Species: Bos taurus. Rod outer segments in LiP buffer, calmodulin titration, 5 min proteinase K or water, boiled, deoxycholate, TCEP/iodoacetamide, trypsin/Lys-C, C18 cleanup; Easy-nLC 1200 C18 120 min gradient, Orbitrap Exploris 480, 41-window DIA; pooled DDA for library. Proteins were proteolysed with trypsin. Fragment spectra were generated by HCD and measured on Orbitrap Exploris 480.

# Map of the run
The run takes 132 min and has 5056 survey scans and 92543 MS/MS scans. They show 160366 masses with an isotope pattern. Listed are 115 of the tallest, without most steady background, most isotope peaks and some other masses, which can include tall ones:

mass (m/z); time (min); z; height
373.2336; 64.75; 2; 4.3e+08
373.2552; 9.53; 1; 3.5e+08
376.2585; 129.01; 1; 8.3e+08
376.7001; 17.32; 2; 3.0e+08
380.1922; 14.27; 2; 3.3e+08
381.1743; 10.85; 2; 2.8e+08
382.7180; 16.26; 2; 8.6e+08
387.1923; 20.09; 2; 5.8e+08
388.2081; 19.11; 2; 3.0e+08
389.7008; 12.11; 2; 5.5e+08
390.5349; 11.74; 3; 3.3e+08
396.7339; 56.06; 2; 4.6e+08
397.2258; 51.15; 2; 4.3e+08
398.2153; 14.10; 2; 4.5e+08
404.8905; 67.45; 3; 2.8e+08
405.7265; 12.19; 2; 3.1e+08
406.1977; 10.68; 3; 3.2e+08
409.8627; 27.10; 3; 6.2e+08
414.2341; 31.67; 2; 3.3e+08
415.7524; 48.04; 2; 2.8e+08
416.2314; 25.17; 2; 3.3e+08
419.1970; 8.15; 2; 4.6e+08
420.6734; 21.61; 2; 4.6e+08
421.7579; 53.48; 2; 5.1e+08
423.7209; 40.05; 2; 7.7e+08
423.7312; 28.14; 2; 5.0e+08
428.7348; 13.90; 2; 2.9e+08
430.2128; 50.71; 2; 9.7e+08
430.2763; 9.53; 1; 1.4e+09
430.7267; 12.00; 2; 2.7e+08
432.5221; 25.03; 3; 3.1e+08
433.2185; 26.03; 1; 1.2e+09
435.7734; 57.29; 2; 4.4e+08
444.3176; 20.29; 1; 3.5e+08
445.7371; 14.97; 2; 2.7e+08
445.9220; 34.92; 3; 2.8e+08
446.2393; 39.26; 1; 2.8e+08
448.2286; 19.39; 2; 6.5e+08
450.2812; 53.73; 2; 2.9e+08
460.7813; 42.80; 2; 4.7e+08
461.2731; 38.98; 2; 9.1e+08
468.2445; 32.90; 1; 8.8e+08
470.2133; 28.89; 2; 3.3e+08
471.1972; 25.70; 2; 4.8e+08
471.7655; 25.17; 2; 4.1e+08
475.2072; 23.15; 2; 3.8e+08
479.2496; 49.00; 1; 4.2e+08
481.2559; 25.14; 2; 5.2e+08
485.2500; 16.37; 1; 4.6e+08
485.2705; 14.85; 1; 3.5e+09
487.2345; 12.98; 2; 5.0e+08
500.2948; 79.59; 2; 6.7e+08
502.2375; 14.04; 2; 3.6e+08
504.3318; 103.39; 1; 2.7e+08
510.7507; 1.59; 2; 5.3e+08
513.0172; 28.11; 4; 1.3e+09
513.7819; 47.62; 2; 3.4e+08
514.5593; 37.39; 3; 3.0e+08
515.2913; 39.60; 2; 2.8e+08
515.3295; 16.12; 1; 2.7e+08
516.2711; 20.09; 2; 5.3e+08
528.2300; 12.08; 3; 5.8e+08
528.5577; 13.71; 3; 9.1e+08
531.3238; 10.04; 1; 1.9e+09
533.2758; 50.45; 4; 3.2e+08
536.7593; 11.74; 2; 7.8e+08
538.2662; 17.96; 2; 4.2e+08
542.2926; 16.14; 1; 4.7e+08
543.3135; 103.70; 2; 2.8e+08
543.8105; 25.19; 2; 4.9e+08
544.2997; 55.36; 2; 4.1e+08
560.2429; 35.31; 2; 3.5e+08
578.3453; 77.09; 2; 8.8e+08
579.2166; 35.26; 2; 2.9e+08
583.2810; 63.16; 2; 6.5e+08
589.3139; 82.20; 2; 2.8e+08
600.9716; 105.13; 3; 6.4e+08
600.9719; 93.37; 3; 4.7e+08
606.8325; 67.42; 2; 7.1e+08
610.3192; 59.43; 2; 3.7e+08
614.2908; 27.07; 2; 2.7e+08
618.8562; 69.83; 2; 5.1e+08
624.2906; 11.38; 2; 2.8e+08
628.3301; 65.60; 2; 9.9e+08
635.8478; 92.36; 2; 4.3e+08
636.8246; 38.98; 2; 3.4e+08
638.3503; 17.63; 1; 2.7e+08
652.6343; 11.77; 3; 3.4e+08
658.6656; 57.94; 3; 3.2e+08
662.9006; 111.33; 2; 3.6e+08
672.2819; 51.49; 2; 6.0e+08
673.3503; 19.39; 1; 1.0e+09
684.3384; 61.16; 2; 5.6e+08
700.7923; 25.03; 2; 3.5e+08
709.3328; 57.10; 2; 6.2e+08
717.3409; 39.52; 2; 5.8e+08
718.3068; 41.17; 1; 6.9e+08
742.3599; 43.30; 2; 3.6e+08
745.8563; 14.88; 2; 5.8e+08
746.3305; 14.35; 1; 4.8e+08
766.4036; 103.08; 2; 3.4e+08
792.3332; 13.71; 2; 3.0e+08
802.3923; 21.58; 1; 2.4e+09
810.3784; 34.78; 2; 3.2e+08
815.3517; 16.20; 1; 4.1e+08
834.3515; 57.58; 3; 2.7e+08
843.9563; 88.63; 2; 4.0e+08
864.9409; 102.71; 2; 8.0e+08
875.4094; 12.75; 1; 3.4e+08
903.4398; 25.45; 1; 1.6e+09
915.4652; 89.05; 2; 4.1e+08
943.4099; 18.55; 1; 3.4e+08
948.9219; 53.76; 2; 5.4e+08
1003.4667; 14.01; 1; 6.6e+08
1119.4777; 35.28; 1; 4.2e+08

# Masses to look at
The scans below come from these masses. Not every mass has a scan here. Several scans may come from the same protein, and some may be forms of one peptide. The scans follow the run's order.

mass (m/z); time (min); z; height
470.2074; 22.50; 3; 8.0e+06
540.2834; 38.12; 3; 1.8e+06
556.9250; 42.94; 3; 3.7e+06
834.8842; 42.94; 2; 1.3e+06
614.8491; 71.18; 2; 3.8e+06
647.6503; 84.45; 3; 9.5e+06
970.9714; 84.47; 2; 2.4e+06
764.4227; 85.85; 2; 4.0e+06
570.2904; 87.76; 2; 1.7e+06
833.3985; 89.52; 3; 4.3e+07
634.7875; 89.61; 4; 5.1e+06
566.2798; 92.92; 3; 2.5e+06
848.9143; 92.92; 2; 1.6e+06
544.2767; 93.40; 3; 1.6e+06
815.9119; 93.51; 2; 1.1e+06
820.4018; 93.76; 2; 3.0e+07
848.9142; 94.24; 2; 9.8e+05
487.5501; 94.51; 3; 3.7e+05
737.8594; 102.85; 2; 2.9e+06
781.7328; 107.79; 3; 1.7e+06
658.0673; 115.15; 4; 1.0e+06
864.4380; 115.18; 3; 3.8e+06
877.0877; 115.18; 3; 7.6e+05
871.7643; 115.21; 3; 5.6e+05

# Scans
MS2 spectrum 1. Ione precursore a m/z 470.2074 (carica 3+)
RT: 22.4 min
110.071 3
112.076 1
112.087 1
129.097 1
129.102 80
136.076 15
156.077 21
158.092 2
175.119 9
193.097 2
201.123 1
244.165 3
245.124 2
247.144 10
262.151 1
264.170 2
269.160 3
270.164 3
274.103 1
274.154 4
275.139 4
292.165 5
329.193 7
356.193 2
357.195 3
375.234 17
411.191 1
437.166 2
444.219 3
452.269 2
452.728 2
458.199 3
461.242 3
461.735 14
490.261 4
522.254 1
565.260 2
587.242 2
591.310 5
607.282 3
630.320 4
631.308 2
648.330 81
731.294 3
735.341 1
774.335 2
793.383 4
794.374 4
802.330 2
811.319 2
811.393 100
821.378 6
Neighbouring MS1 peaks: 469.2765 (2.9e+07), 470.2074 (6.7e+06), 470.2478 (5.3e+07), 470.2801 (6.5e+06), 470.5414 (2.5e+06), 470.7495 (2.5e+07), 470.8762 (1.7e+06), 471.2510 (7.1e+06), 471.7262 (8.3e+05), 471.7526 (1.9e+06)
Annotated peaks: 112.09 imm. R-NH3, 136.08 imm. Y, 156.08 b3-H2O++, 158.09 y1-NH3, 175.12 y1, 329.19 y3, 444.22 y4, 458.20 b4, 587.24 b5, 607.28 y5, 731.29 b7, 735.34 y7, 774.34 a8, 802.33 b8
Call: RDGEESGAYDGPR
Probability: 99%
Other candidates: nothing close

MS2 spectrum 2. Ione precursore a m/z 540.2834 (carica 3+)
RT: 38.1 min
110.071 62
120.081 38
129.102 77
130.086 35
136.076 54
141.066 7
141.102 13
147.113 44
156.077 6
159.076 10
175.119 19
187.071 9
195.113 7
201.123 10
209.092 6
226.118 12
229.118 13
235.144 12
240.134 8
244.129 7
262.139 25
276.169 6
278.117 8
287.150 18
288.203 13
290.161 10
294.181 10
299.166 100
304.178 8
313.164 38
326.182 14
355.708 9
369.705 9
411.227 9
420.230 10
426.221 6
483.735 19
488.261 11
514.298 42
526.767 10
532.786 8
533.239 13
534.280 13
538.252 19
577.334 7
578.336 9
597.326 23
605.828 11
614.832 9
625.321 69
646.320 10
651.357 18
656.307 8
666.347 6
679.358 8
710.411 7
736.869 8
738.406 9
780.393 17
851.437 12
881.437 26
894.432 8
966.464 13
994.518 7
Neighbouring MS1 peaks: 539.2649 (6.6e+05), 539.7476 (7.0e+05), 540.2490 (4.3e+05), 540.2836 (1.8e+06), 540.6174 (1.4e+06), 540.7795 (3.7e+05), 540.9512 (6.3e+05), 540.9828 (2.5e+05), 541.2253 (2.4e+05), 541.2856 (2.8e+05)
Annotated peaks: 110.07 imm. H, 120.08 imm. F, 129.10 y1-H2O, 130.09 y1-NH3, 147.11 y1, 244.13 y2-H2O, 262.14 y2, 276.17 internal KF, 287.15 b2-NH3, 304.18 b2, 313.16 b5++, 369.71 b6++, 411.23 b7-H2O++, 420.23 b7++, 488.26 b4, 532.79 b9-NH3++, 534.28 prec-H2O+++, 538.25 y4, 597.33 a5, 605.83 b10-H2O++, 614.83 b10++, 625.32 b5, 666.35 y5, 679.36 b11++, 710.41 a6, 736.87 b12++, 738.41 b6, 780.39 y6, 881.44 y7, 994.52 y8
Call: FRPSHLTNKFEDK
Probability: 99%
Other candidates: nothing close

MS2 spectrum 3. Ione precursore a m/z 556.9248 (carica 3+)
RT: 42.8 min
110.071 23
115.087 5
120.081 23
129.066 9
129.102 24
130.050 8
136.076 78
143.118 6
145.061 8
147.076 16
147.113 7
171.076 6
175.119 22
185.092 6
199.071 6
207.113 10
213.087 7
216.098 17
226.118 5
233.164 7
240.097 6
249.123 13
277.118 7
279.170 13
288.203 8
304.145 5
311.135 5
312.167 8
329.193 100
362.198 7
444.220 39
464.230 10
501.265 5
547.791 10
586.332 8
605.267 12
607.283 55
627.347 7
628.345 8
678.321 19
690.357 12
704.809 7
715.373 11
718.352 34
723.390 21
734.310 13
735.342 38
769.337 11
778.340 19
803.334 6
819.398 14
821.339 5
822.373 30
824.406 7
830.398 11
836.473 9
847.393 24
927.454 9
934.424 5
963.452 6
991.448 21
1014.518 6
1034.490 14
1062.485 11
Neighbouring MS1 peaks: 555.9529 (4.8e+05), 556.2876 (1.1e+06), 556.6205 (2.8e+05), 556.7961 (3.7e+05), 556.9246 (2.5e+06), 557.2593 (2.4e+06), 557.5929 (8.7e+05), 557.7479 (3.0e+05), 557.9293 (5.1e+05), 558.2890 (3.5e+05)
Against scan 1, this peptide measures about 260.15 Da heavier. Recurring here: scan 1's y1, y3, y4, y5 and y7. Shifted by that mass: that scan's b4 to 718.35 (b6 here), b5 to 847.39 (b7 here), b7 to 991.45 (b9 here), b8 to 1062.49 (b10 here).
Annotated peaks: 120.08 imm. F, 129.07 internal GA, 136.08 imm. Y, 145.06 internal SG, 175.12 y1, 216.10 internal SGA, 233.16 a2, 304.15 y5++, 312.17 y3-NH3, 329.19 y3, 444.22 y4, 607.28 y5, 678.32 y6, 690.36 a6, 704.81 y13++, 718.35 b6, 735.34 y7, 769.34 y14-H2O++, 778.34 y14++, 819.40 a7, 822.37 y8, 847.39 b7, 934.42 b8, 963.45 a9, 991.45 b9, 1034.49 a10, 1062.49 b10
Call: IFRDGEESGAYDGPR
Probability: 99%
Other candidates: nothing close

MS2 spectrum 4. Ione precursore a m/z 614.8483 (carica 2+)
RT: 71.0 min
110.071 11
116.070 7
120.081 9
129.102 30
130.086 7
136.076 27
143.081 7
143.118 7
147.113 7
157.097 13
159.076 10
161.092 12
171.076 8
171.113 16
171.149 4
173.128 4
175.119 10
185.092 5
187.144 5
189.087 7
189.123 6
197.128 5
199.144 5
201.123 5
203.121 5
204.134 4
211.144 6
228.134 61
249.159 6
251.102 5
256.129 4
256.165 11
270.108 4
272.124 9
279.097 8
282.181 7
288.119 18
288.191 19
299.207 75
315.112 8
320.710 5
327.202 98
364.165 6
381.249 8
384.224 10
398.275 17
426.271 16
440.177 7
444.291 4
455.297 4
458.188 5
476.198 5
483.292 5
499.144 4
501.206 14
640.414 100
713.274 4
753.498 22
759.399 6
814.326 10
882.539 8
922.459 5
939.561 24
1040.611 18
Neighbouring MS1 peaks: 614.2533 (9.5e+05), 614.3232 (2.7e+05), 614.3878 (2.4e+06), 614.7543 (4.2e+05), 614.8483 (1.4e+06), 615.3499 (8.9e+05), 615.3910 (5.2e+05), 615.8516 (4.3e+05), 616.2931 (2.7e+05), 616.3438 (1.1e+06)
Annotated peaks: 161.09 a2, 171.08 b2-H2O, 175.12 y1, 189.09 b2, 270.11 internal TGE-H2O, 272.12 b3-H2O, 288.12 internal TGE, 320.71 y6++, 444.29 y4, 458.19 b5-H2O, 476.20 b5, 640.41 y6, 753.50 y7, 882.54 y8, 939.56 y9, 1040.61 y10
Call: STTGEIPVVAVR
Probability: 99%
Other candidates: nothing close

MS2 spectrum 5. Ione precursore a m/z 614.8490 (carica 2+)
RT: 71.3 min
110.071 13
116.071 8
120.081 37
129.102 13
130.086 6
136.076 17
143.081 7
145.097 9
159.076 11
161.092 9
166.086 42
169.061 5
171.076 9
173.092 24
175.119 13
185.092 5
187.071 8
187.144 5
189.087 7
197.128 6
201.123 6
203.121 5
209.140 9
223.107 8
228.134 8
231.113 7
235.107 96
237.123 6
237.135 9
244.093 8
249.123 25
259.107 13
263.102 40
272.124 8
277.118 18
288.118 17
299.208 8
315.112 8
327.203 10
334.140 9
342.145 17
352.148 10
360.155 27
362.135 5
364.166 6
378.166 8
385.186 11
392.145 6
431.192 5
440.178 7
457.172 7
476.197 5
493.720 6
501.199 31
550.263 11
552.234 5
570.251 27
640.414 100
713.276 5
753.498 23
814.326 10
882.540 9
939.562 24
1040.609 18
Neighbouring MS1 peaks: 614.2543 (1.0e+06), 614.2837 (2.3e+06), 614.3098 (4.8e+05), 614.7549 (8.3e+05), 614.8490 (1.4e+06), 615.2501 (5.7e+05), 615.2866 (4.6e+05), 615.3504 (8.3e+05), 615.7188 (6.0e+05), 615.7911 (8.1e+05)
The same precursor as scan 4 and at about the same time. Shared peaks include scan 4's b2, b5, y1, y6, y7, y8, y9 and y10.
Annotated peaks: 161.09 a2, 171.08 b2-H2O, 175.12 y1, 189.09 b2, 272.12 b3-H2O, 288.12 internal TGE, 476.20 b5, 640.41 y6, 753.50 y7, 882.54 y8, 939.56 y9, 1040.61 y10
Call: STTGEIPVVAVR
Probability: 99%
Other candidates: nothing close

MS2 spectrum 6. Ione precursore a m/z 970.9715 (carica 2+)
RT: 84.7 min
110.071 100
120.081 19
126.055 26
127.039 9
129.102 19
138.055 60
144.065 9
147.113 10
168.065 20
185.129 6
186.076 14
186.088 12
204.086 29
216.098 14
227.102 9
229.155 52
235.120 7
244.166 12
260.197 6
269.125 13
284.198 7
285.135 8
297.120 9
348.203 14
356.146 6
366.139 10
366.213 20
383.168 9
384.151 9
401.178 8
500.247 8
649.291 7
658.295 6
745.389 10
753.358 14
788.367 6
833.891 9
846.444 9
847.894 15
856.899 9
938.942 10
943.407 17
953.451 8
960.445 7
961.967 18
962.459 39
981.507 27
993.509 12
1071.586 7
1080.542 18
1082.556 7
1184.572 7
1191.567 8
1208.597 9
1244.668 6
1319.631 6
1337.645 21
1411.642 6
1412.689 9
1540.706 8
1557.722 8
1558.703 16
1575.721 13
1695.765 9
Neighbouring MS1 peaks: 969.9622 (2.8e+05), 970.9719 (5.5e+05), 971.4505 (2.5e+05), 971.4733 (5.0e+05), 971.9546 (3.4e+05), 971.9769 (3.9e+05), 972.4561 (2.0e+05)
Annotated peaks: 110.07 imm. H, 120.08 imm. F, 186.09 b2, 216.10 internal SQ, 227.10 internal PE, 229.16 y2, 235.12 internal HP, 285.14 internal FH, 297.12 b4-NH3, 348.20 y3-H2O, 356.15 internal PEE, 366.21 y3, 383.17 b5-H2O, 384.15 b5-NH3, 401.18 b5, 649.29 b13-H2O++, 658.30 b13++, 753.36 internal PEELFH, 788.37 b15++, 847.89 b16-H2O++, 856.90 b16++, 943.41 b10-NH3, 960.45 b10, 961.97 prec-H2O++, 962.46 prec-NH3++, 981.51 y8, 1082.56 y9, 1411.64 b14-NH3, 1412.69 y12, 1557.72 b15-H2O, 1558.70 b15-NH3, 1575.72 b15, 1695.77 b16-NH3
Call: QGGASQSDKTPEELFHPL
Probability: 90%
Other candidates: nothing close

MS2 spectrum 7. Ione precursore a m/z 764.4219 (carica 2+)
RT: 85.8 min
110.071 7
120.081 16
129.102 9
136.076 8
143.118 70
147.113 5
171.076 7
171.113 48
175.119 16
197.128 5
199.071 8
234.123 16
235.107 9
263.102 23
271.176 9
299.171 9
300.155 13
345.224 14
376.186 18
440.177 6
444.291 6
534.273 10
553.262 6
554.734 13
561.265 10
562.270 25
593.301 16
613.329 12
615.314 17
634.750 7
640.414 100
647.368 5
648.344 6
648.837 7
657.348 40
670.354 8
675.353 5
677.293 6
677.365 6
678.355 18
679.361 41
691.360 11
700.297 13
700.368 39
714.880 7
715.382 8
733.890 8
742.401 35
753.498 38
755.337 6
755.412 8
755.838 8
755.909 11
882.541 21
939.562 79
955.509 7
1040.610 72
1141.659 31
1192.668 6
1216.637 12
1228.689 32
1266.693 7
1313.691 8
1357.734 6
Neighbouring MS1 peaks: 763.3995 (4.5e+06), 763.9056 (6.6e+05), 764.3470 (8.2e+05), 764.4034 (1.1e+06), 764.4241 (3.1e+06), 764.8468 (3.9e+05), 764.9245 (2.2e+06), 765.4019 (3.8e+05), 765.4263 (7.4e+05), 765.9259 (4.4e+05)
Compared with scan 5, this peptide measures about 299.15 Da heavier. Shared peaks include that scan's y1, y6, y7, y8, y9 and y10.
Annotated peaks: 143.12 a2, 171.11 b2, 175.12 y1, 197.13 internal PV, 300.16 b3, 345.22 y3, 444.29 y4, 640.41 y6, 753.50 y7, 755.41 prec-H2O++, 755.91 prec-NH3++, 882.54 y8, 939.56 y9, 1040.61 y10, 1141.66 y11, 1228.69 y12, 1357.73 y13
Call: GLESTTGEIPVVAVR
Probability: 99%
Other candidates: nothing close

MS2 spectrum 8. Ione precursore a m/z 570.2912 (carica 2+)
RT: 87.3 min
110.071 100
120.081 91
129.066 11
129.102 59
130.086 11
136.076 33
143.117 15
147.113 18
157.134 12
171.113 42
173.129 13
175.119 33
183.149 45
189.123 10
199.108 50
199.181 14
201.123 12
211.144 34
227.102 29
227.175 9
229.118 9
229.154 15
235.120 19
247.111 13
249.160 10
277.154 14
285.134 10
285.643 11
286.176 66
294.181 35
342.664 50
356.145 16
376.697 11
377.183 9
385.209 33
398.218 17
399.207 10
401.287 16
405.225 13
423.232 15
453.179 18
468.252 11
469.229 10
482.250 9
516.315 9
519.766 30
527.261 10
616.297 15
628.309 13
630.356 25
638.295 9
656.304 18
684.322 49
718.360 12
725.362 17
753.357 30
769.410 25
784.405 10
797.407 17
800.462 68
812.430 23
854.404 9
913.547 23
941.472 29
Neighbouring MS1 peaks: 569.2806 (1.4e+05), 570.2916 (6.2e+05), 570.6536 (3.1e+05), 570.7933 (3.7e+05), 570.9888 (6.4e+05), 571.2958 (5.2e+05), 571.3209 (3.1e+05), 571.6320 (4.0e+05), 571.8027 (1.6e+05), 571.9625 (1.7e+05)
Annotated peaks: 110.07 imm. H, 120.08 imm. F, 171.11 a2, 189.12 y2, 199.11 b2, 286.18 y3, 356.15 internal PEE, 398.22 internal LFH, 405.23 y4-H2O, 423.23 y4, 469.23 internal PEEL, 519.77 y9++, 527.26 internal ELFH, 616.30 internal PEELF, 753.36 internal PEELFH, 812.43 y7, 854.40 b7, 941.47 y8
Call: TPEELFHPLG
Probability: 99%
Other candidates: nothing close

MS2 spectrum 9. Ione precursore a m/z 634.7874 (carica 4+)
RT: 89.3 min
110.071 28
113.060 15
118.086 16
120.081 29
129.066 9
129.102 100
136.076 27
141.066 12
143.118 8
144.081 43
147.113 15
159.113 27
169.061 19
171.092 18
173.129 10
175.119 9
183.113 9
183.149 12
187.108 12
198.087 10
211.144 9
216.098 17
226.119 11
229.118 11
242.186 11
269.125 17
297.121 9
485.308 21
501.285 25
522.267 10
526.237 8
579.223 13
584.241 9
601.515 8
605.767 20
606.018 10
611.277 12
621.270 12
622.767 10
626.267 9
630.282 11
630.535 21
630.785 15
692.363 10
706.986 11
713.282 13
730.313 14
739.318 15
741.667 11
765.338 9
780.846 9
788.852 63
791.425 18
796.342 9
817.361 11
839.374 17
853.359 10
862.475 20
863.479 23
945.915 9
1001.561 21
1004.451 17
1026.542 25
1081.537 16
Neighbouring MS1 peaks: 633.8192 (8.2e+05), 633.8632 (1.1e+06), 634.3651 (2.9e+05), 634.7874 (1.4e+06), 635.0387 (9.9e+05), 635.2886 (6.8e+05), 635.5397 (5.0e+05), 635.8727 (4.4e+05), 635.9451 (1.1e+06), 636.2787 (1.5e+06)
Annotated peaks: 110.07 imm. H, 118.09 y1, 120.08 imm. F, 169.06 b2-NH3, 198.09 internal GAS-H2O, 216.10 internal GAS, 229.12 y2-NH3, 297.12 b4-NH3, 611.28 y11++, 630.28 prec-H2O++++, 630.54 prec-NH3++++, 630.79 prec-NH3++++ 13C, 713.28 b8-H2O, 741.67 y20+++, 788.85 y14++, 839.37 y15++, 1004.45 y18++
Call: QGGASQSDKTPEELFHPLGADSQV and a calcium ion in place of two protons (+37.947 Da), position not fixed by the fragments
Probability: 40%
Other candidates: anything else (confidence 60%)

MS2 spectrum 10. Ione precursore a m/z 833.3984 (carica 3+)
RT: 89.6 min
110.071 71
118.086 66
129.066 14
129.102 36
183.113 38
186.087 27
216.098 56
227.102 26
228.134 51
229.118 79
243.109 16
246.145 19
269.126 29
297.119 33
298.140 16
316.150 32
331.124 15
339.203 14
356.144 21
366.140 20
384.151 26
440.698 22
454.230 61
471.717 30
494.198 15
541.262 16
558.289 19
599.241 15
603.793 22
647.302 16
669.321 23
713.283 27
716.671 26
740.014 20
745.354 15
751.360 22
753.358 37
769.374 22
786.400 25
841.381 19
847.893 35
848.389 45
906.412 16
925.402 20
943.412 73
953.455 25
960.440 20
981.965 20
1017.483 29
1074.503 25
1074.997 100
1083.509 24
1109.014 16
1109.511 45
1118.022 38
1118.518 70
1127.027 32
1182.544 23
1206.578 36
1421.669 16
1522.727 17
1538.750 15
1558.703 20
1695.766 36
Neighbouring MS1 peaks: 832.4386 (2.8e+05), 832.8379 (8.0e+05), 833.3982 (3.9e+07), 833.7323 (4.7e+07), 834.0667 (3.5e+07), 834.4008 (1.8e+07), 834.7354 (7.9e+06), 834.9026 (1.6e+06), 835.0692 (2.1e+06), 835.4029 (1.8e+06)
Compared with scan 6, this peptide measures about 557.24 Da heavier. The peaks in common include scan 6's b2 and b10. Shifted by that mass: scan 6's y2 to 786.40 (y8 here), y8 to 1538.75 (y14 here).
Annotated peaks: 110.07 imm. H, 118.09 y1, 129.07 internal GA, 186.09 b2, 216.10 internal SQ, 227.10 internal PE, 228.13 y2-H2O, 229.12 y2-NH3, 243.11 b3, 246.15 y2, 297.12 b4-NH3, 316.15 y3-NH3, 331.12 internal QSD, 339.20 internal PLGA, 356.14 internal PEE, 384.15 b5-NH3, 454.23 internal PLGAD, 471.72 b10-H2O++, 541.26 internal PLGADS, 599.24 b7-NH3, 713.28 b8-H2O, 753.36 internal PEELFH, 769.37 y8-NH3, 786.40 y8, 841.38 b9-H2O, 847.89 b16-H2O++, 848.39 b16-NH3++, 943.41 b10-NH3, 953.46 b18-NH3++, 960.44 b10, 981.97 b19-NH3++, 1017.48 b20-NH3++, 1074.50 b21-H2O++, 1075.00 b21-NH3++, 1083.51 b21++, 1118.02 b22-H2O++, 1118.52 b22-NH3++, 1127.03 b22++, 1182.54 b23-NH3++, 1538.75 y14, 1558.70 b15-NH3, 1695.77 b16-NH3
Call: QGGASQSDKTPEELFHPLGADSQV
Probability: 90%
Other candidates: nothing close

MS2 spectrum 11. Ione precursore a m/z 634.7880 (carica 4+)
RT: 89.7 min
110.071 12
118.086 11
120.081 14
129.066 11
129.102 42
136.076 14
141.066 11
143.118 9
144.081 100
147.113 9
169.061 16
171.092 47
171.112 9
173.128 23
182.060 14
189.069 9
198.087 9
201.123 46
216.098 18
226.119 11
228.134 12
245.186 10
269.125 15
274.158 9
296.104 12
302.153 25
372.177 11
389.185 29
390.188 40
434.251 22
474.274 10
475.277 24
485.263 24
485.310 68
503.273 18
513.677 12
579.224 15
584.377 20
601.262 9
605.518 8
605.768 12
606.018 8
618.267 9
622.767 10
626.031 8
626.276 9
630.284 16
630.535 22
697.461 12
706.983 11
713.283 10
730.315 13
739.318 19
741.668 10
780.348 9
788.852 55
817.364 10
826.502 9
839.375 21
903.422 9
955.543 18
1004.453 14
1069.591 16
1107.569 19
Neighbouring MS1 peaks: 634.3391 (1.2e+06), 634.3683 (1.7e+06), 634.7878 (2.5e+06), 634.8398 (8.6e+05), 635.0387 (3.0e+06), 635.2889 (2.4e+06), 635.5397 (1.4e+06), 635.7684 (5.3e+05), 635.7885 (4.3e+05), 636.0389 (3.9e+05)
Annotated peaks: 110.07 imm. H, 118.09 y1, 120.08 imm. F, 169.06 b2-NH3, 228.13 y2-H2O, 630.28 prec-H2O++++, 630.54 prec-NH3++++, 713.28 b8-H2O, 741.67 y20+++, 788.85 y14++, 839.38 y15++, 903.42 y16++, 1004.45 y18++
Call: QGGASQSDKTPEELFHPLGADSQV and a potassium ion in place of a proton (+37.956 Da), position not fixed by the fragments
Probability: 40%
Other candidates: anything else (confidence 60%)

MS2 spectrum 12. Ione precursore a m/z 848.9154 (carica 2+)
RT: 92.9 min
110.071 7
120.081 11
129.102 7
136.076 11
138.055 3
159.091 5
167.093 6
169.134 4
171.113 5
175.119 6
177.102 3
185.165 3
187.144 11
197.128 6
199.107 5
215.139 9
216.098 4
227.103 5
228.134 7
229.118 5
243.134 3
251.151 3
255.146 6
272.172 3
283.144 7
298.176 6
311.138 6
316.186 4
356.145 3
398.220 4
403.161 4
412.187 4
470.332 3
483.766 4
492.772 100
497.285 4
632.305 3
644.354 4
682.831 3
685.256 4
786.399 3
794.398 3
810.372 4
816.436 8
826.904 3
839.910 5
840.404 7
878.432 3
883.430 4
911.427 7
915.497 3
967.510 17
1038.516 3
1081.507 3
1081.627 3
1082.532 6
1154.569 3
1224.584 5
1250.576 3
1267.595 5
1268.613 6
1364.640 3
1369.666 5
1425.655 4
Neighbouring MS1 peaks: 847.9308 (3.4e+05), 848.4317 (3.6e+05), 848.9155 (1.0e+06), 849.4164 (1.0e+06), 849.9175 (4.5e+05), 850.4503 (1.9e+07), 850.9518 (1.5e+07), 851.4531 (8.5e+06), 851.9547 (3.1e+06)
Annotated peaks: 120.08 imm. F, 136.08 imm. Y, 159.09 imm. W, 175.12 y1, 255.15 y2-NH3, 272.17 y2, 283.14 a2, 311.14 b2, 403.16 internal TWD, 412.19 b3, 483.77 y8-H2O++, 492.77 y8++, 497.29 y4, 644.35 y5, 839.91 prec-H2O++, 840.40 prec-NH3++, 967.51 y8-NH3, 1082.53 y9-NH3, 1268.61 y10-NH3, 1369.67 y11-NH3, 1425.66 b11
Call: YFTWDPSRFPQPR
Probability: 90%
Other candidates: nothing close

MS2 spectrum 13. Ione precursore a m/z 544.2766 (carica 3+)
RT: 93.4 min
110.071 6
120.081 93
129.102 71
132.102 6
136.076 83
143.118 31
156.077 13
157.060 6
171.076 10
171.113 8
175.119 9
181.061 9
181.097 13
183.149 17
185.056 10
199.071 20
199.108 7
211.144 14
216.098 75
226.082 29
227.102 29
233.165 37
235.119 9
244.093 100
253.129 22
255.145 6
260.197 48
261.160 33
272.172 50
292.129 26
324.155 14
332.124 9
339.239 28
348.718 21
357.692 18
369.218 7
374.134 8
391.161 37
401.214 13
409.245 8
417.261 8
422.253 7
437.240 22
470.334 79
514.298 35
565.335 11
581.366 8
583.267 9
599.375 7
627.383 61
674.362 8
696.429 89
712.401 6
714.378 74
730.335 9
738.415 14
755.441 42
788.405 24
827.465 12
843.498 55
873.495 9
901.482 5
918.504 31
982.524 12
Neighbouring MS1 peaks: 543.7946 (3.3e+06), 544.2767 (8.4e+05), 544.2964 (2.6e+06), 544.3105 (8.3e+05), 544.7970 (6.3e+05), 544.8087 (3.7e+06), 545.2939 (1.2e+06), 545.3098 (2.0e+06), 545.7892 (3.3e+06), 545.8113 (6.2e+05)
Annotated peaks: 110.07 imm. H, 120.08 imm. F, 156.08 y1, 235.12 y2-H2O, 253.13 y2, 417.26 b3, 583.27 y5, 674.36 b5, 730.34 y6, 788.41 b6, 873.50 a7, 901.48 b7
Call: RFIQENIFGIC(cam)PH
Probability: 85%
Other candidates: anything else (confidence 15%)

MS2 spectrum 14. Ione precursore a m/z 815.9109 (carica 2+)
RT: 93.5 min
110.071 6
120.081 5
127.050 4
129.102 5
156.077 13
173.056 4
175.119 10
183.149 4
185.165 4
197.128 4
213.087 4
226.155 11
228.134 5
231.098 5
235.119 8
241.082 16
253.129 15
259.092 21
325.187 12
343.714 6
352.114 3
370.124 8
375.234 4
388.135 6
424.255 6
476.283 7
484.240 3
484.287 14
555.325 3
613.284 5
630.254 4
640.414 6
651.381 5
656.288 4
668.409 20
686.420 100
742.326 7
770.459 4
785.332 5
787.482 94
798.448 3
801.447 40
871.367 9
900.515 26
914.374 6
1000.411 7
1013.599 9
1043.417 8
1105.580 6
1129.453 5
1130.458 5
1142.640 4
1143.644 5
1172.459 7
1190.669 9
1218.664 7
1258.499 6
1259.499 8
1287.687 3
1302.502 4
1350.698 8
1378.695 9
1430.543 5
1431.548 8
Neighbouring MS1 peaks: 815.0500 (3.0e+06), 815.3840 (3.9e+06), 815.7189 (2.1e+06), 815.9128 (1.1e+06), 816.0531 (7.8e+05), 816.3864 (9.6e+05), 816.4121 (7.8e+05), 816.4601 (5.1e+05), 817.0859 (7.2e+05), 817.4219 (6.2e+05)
Annotated peaks: 110.07 imm. H, 120.08 imm. F, 156.08 y1, 235.12 y2-H2O, 253.13 y2, 1105.58 b9, 1190.67 a10, 1218.66 b10, 1350.70 a11, 1378.70 b11
Call: RFIQENIFGIC(cam)PH
Probability: 65%
Other candidates: anything else (confidence 35%)

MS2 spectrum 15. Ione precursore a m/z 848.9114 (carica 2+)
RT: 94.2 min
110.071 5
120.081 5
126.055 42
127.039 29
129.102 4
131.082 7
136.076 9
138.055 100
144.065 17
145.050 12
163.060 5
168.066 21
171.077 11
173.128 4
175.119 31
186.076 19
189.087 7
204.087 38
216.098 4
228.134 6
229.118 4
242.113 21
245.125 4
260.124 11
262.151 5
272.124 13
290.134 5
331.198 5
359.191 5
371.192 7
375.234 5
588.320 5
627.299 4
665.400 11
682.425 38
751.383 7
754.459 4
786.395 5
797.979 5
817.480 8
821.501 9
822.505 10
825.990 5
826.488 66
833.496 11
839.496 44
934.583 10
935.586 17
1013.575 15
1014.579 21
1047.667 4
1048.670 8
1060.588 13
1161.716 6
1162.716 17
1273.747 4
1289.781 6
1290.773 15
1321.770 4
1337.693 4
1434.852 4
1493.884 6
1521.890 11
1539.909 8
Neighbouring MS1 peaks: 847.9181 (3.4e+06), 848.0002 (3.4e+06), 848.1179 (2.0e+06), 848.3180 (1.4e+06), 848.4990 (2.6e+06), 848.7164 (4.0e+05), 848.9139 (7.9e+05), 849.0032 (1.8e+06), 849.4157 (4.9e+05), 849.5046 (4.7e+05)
Annotated peaks: 110.07 imm. H, 120.08 imm. F, 131.08 a1, 228.13 a2, 229.12 y2-NH3, 627.30 b5, 786.40 y8
Call: (cam)-TPEELFHPLGADSQV
Probability: 40%
Other candidates: anything else (confidence 60%)

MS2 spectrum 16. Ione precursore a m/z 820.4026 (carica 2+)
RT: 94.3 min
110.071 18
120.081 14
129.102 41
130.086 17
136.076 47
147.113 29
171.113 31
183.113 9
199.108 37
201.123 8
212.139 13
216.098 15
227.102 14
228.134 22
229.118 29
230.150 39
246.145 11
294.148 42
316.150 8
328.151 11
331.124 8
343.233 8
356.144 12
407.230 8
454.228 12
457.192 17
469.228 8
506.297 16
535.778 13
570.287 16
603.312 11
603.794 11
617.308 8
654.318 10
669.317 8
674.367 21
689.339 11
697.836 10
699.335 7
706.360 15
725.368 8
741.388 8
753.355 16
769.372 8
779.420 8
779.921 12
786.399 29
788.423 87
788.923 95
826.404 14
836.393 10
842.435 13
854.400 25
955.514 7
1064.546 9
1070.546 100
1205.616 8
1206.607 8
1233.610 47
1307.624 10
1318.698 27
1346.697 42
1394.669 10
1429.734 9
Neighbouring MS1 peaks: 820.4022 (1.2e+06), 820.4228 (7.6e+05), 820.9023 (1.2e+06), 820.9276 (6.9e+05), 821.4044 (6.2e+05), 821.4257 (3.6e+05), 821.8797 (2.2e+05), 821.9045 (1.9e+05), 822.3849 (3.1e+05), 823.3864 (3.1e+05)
Compared with scan 8, this peptide measures about 500.22 Da heavier. Shared peaks include scan 8's b2 and b7. Moved by the same mass: scan 8's y2 to 689.34 (y7 here), y3 to 786.40 (y8 here).
Annotated peaks: 110.07 imm. H, 120.08 imm. F, 171.11 a2, 199.11 b2, 228.13 y2-H2O, 229.12 y2-NH3, 246.15 y2, 316.15 y3-NH3, 328.15 b3, 331.12 internal DSQ, 356.14 internal PEE, 454.23 internal PLGAD, 457.19 b4, 469.23 internal PEEL, 570.29 b5, 654.32 b12++, 689.34 y7, 697.84 b13++, 699.34 b6-H2O, 753.36 b14-NH3++, 769.37 y8-NH3, 786.40 y8, 826.40 a7, 836.39 b7-H2O, 854.40 b7, 1064.55 b9, 1070.55 y10, 1307.62 b12, 1394.67 b13
Call: TPEELFHPLGADSQV
Probability: 99%
Other candidates: nothing close

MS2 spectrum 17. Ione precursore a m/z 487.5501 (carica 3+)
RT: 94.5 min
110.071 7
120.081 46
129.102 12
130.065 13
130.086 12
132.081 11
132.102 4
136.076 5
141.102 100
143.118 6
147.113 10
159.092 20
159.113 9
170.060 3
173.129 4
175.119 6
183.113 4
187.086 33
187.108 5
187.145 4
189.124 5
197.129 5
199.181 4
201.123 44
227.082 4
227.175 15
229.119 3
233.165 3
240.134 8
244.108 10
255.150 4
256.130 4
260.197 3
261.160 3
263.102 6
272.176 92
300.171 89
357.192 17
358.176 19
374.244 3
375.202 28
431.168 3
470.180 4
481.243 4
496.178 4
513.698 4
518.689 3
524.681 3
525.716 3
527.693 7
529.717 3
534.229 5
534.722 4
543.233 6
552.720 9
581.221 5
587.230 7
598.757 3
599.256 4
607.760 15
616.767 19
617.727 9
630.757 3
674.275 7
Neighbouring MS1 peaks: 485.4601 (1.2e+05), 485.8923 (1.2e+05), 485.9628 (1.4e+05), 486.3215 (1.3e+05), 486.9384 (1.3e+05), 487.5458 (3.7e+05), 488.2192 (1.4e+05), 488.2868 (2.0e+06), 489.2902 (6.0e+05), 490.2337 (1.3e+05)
Annotated peaks: 110.07 imm. H, 120.08 imm. F, 129.10 y1-H2O, 130.09 y1-NH3, 147.11 y1, 201.12 a2, 229.12 b2, 260.20 y2, 358.18 b3-H2O, 518.69 b9-H2O++, 527.69 b9++, 534.23 y9-H2O++, 534.72 y9-NH3++, 543.23 y9++, 607.76 y10-H2O++, 616.77 y10++
Call: DLFSEAHSEFLK and a calcium ion in place of two protons (+37.947 Da), position not fixed by the fragments
Probability: 40%
Other candidates: anything else (confidence 60%)

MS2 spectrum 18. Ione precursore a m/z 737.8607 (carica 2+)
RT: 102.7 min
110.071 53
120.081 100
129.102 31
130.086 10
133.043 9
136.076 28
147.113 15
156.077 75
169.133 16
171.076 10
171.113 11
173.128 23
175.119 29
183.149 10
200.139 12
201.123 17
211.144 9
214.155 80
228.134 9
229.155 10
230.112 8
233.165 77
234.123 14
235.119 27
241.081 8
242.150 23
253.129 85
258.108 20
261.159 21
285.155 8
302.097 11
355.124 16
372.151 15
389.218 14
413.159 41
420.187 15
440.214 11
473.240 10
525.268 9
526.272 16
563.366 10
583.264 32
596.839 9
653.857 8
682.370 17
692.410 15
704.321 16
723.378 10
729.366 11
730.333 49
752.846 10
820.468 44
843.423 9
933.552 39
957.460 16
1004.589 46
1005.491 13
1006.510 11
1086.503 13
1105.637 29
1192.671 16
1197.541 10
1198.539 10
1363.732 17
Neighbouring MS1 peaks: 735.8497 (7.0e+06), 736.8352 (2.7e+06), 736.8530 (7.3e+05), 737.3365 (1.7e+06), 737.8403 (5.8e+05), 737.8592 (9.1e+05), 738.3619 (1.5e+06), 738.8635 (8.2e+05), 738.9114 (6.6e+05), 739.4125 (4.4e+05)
Relative to scan 13, the neutral mass is about 156.10 Da lighter. The peaks in common include scan 13's y1, y2, y5 and y6. Moved by the same mass: scan 13's b3 to 261.16 (b2 here).
Annotated peaks: 110.07 imm. H, 120.08 imm. F, 133.04 imm. C(cam), 156.08 y1, 171.11 internal GI, 200.14 internal NI-CO, 214.16 internal IQ-CO, 228.13 internal NI, 230.11 internal QE-CO, 233.17 a2, 235.12 y2-H2O, 242.15 internal IQ, 253.13 y2, 258.11 internal QE, 261.16 b2, 372.15 internal QEN, 389.22 b3, 413.16 y3, 583.26 y5, 730.33 y6, 843.42 y7, 957.46 y8, 1086.50 y9, 1197.54 y10-NH3, 1198.54 y10-NH3 13C
Call: FIQENIFGIC(cam)PH
Probability: 99%
Other candidates: nothing close

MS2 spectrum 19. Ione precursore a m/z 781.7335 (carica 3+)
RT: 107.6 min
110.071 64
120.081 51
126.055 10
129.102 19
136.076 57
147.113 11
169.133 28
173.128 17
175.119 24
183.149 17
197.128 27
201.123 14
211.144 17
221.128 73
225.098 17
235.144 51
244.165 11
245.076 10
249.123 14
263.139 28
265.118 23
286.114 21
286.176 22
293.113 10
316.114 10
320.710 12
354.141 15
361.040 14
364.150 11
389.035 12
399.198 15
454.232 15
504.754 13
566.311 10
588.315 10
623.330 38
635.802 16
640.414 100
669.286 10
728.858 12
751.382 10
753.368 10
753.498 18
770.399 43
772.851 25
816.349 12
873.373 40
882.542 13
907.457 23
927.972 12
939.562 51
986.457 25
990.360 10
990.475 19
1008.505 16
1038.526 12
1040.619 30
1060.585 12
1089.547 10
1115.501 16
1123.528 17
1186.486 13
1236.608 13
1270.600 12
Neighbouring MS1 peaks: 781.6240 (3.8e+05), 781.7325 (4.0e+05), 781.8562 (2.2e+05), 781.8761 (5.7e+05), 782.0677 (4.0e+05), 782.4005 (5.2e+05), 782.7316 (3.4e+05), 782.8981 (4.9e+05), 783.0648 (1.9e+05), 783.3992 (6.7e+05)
Against scan 7, this peptide measures about 815.35 Da heavier. Shared peaks include that scan's y1, y6, y7, y8, y9 and y10. Moved by the same mass: scan 7's b2 to 986.46 (b9 here), b3 to 1115.50 (b10 here).
Annotated peaks: 110.07 imm. H, 120.08 imm. F, 175.12 y1, 225.10 b2, 320.71 y6++, 354.14 b3, 640.41 y6, 669.29 b6, 753.50 y7, 816.35 b7, 873.37 b8, 882.54 y8, 939.56 y9, 986.46 b9, 1040.62 y10, 1115.50 b10
Call: SHELSDFGLESTTGEIPVVAVR
Probability: 99%
Other candidates: nothing close

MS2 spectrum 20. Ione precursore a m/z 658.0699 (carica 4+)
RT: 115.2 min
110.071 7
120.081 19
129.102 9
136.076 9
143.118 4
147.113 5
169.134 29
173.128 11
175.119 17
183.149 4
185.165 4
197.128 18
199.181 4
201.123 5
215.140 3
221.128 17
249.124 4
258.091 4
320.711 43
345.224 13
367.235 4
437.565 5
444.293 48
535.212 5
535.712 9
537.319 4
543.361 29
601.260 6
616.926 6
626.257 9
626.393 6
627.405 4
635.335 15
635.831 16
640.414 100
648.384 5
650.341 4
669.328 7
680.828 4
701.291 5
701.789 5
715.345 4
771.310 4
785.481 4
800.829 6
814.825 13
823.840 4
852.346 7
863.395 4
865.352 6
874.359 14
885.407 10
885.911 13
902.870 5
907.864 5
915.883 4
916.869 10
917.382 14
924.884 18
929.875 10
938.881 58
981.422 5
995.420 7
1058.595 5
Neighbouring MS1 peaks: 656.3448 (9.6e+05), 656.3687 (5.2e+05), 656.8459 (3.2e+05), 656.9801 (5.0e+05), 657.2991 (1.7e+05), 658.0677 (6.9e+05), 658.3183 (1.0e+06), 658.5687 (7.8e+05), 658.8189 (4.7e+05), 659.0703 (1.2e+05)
Annotated peaks: 110.07 imm. H, 120.08 imm. F, 169.13 internal PV-CO, 173.13 internal LS-CO, 175.12 y1, 197.13 internal PV, 201.12 internal LS, 221.13 a2, 249.12 b2, 320.71 y6++, 345.22 y3, 367.24 internal PVVA, 444.29 y4, 543.36 y5, 640.41 y6, 701.29 b12++, 701.79 b12++ 13C, 715.35 b6, 865.35 b16-H2O++, 874.36 b16++, 929.88 b17-H2O++, 938.88 b17++, 995.42 b18++
Call: TFSHELSDFGLESTTGEIPVVAVR, carrying a potassium ion in place of a proton (+37.956 Da) at an undetermined site
Probability: 40%
Other candidates: anything else (confidence 60%)

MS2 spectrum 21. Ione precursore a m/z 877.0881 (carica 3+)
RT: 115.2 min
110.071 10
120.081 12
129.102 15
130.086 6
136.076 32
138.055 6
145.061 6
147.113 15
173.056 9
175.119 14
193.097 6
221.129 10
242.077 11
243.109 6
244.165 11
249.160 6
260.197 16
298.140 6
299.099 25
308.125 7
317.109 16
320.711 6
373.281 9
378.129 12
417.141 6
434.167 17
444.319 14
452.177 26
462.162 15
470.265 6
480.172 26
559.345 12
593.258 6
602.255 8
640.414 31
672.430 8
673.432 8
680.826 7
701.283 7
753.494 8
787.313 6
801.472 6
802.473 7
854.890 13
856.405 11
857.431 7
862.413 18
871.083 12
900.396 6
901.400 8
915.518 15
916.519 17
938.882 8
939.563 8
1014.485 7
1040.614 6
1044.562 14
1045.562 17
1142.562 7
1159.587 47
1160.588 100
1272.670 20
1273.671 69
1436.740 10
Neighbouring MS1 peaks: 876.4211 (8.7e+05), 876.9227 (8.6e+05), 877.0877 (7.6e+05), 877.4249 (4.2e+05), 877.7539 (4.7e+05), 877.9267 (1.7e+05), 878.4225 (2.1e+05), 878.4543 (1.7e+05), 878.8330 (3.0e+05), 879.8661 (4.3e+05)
Annotated peaks: 110.07 imm. H, 120.08 imm. F, 175.12 y1, 221.13 a2, 320.71 y6++, 602.26 b5, 640.41 y6, 701.28 b12++, 753.49 y7, 871.08 prec-H2O+++, 938.88 b17++, 939.56 y9, 1040.61 y10
Call: TFSHELSDFGLESTTGEIPVVAVR + a calcium ion in place of two protons (+37.947 Da) (site open)
Probability: 40%
Other candidates: anything else (confidence 60%)

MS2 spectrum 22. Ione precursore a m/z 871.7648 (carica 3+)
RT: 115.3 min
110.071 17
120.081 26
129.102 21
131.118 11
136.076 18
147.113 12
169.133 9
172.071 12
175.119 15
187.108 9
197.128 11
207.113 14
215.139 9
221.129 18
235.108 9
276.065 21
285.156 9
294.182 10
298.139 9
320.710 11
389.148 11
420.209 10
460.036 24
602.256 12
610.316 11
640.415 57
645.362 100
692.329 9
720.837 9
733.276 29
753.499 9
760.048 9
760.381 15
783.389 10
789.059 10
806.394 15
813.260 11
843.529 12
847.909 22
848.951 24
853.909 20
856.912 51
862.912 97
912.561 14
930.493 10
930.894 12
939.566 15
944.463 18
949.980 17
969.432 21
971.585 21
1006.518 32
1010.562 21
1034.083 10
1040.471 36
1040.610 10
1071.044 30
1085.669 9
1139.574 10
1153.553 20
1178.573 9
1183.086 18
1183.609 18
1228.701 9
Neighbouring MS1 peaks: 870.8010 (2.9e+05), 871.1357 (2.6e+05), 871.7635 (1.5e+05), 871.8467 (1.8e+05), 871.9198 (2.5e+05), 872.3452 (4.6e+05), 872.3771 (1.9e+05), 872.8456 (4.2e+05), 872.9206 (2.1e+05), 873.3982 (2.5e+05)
Compared with scan 19, the neutral mass is about 270.09 Da heavier. Shared peaks include that scan's y1, y6, y6++, y7, y9 and y10.
Annotated peaks: 110.07 imm. H, 120.08 imm. F, 175.12 y1, 221.13 a2, 320.71 y6++, 602.26 b5, 640.42 y6, 753.50 y7, 760.05 y21+++, 760.38 y21+++ 13C, 789.06 y22+++, 848.95 y16++, 930.89 b17++, 939.57 y9, 949.98 y18++, 1006.52 y19++, 1040.61 y10, 1071.04 y20++, 1139.57 y21++, 1183.09 y22++, 1228.70 y12
Call: TFSHELSDFGLESTTGEIPVVAVR plus a sodium ion in place of a proton (+21.982 Da), site not determined
Probability: 90%
Other candidates: nothing close

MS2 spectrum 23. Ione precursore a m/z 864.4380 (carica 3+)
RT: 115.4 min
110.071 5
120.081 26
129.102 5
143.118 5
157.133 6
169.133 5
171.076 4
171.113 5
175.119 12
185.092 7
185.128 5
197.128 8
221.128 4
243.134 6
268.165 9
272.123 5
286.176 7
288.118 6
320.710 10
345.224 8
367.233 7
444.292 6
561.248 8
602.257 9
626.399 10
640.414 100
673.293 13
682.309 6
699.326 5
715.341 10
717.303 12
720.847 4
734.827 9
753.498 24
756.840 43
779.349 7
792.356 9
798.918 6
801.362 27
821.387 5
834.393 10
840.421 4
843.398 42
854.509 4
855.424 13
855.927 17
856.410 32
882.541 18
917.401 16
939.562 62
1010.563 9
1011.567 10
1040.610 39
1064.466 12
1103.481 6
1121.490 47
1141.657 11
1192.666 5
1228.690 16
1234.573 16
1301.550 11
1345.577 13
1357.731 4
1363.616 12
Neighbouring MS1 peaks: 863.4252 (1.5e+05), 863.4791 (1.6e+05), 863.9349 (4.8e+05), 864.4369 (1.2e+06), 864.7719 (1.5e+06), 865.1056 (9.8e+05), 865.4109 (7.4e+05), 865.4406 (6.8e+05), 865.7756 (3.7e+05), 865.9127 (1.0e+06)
Compared with scan 22, this peptide measures about 21.98 Da lighter. The peaks in common include that scan's b5, y1, y6, y6++, y7, y9, y10 and y12.
Annotated peaks: 110.07 imm. H, 120.08 imm. F, 143.12 internal GL-CO, 169.13 internal PV-CO, 171.11 internal GL, 175.12 y1, 197.13 internal PV, 221.13 a2, 243.13 internal EL, 288.12 internal TGE, 320.71 y6++, 345.22 y3, 367.23 internal PVVA, 444.29 y4, 561.25 b10++, 602.26 b5, 640.41 y6, 682.31 b12++, 715.34 b6, 753.50 y7, 882.54 y8, 917.40 b8, 939.56 y9, 1040.61 y10, 1064.47 b9, 1103.48 b10-H2O, 1121.49 b10, 1141.66 y11, 1228.69 y12, 1234.57 b11, 1357.73 y13, 1363.62 b12
Call: TFSHELSDFGLESTTGEIPVVAVR
Probability: 99%
Other candidates: nothing close

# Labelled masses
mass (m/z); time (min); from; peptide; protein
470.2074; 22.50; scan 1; RDGEESGAYDGPR; PDIA3
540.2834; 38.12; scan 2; FRPSHLTNKFEDK; PDIA3
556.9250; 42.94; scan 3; IFRDGEESGAYDGPR; PDIA3
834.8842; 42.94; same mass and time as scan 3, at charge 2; IFRDGEESGAYDGPR; PDIA3
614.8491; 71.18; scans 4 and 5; STTGEIPVVAVR; PDIA3
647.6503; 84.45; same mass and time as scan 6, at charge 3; QGGASQSDKTPEELFHPL; SLC2A1
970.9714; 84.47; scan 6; QGGASQSDKTPEELFHPL; SLC2A1
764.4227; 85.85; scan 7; GLESTTGEIPVVAVR; PDIA3
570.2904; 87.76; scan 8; TPEELFHPLG; SLC2A1
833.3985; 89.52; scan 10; QGGASQSDKTPEELFHPLGADSQV; SLC2A1
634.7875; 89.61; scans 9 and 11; QGGASQSDKTPEELFHPLGADSQV and a calcium ion in place of two protons (+37.947 Da), position not fixed by the fragments (only a guess); SLC2A1, if the peptide is right
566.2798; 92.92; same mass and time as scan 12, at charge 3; YFTWDPSRFPQPR; GANAB
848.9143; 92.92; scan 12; YFTWDPSRFPQPR; GANAB
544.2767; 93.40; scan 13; RFIQENIFGIC(cam)PH; PDIA3
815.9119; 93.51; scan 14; RFIQENIFGIC(cam)PH (uncertain); PDIA3, if the peptide is right
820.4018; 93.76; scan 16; TPEELFHPLGADSQV; SLC2A1
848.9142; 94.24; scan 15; (cam)-TPEELFHPLGADSQV (only a guess); SLC2A1, if the peptide is right
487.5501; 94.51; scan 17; DLFSEAHSEFLK and a calcium ion in place of two protons (+37.947 Da), position not fixed by the fragments (only a guess); PDIA3, if the peptide is right
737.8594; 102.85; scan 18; FIQENIFGIC(cam)PH; PDIA3
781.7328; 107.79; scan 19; SHELSDFGLESTTGEIPVVAVR; PDIA3
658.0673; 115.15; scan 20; TFSHELSDFGLESTTGEIPVVAVR and a potassium ion in place of a proton (+37.956 Da), position not fixed by the fragments (only a guess); PDIA3, if the peptide is right
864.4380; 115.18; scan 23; TFSHELSDFGLESTTGEIPVVAVR; PDIA3
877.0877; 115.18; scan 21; TFSHELSDFGLESTTGEIPVVAVR and a calcium ion in place of two protons (+37.947 Da), position not fixed by the fragments (only a guess); PDIA3, if the peptide is right
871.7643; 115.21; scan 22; TFSHELSDFGLESTTGEIPVVAVR + a sodium ion in place of a proton (+21.982 Da) (site open); PDIA3

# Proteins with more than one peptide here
- Scans 1, 2, 3, 4, 5, 7, 13, 18, 19, 22 and 23: 9 peptides of Protein disulfide-isomerase A3 (PDIA3, P38657). These scans cover residues 105-119, 206-218, 234-246 and 306-329 of its 505 residues. Scans 14, 17, 20 and 21 may belong here too.
- Scans 6, 8, 10 and 16: 4 peptides of Solute carrier family 2, facilitated glucose transporter member 1 (SLC2A1, P27674). These scans cover residues 469-492 of its 492 residues. Scans 9, 11 and 15 may belong here too.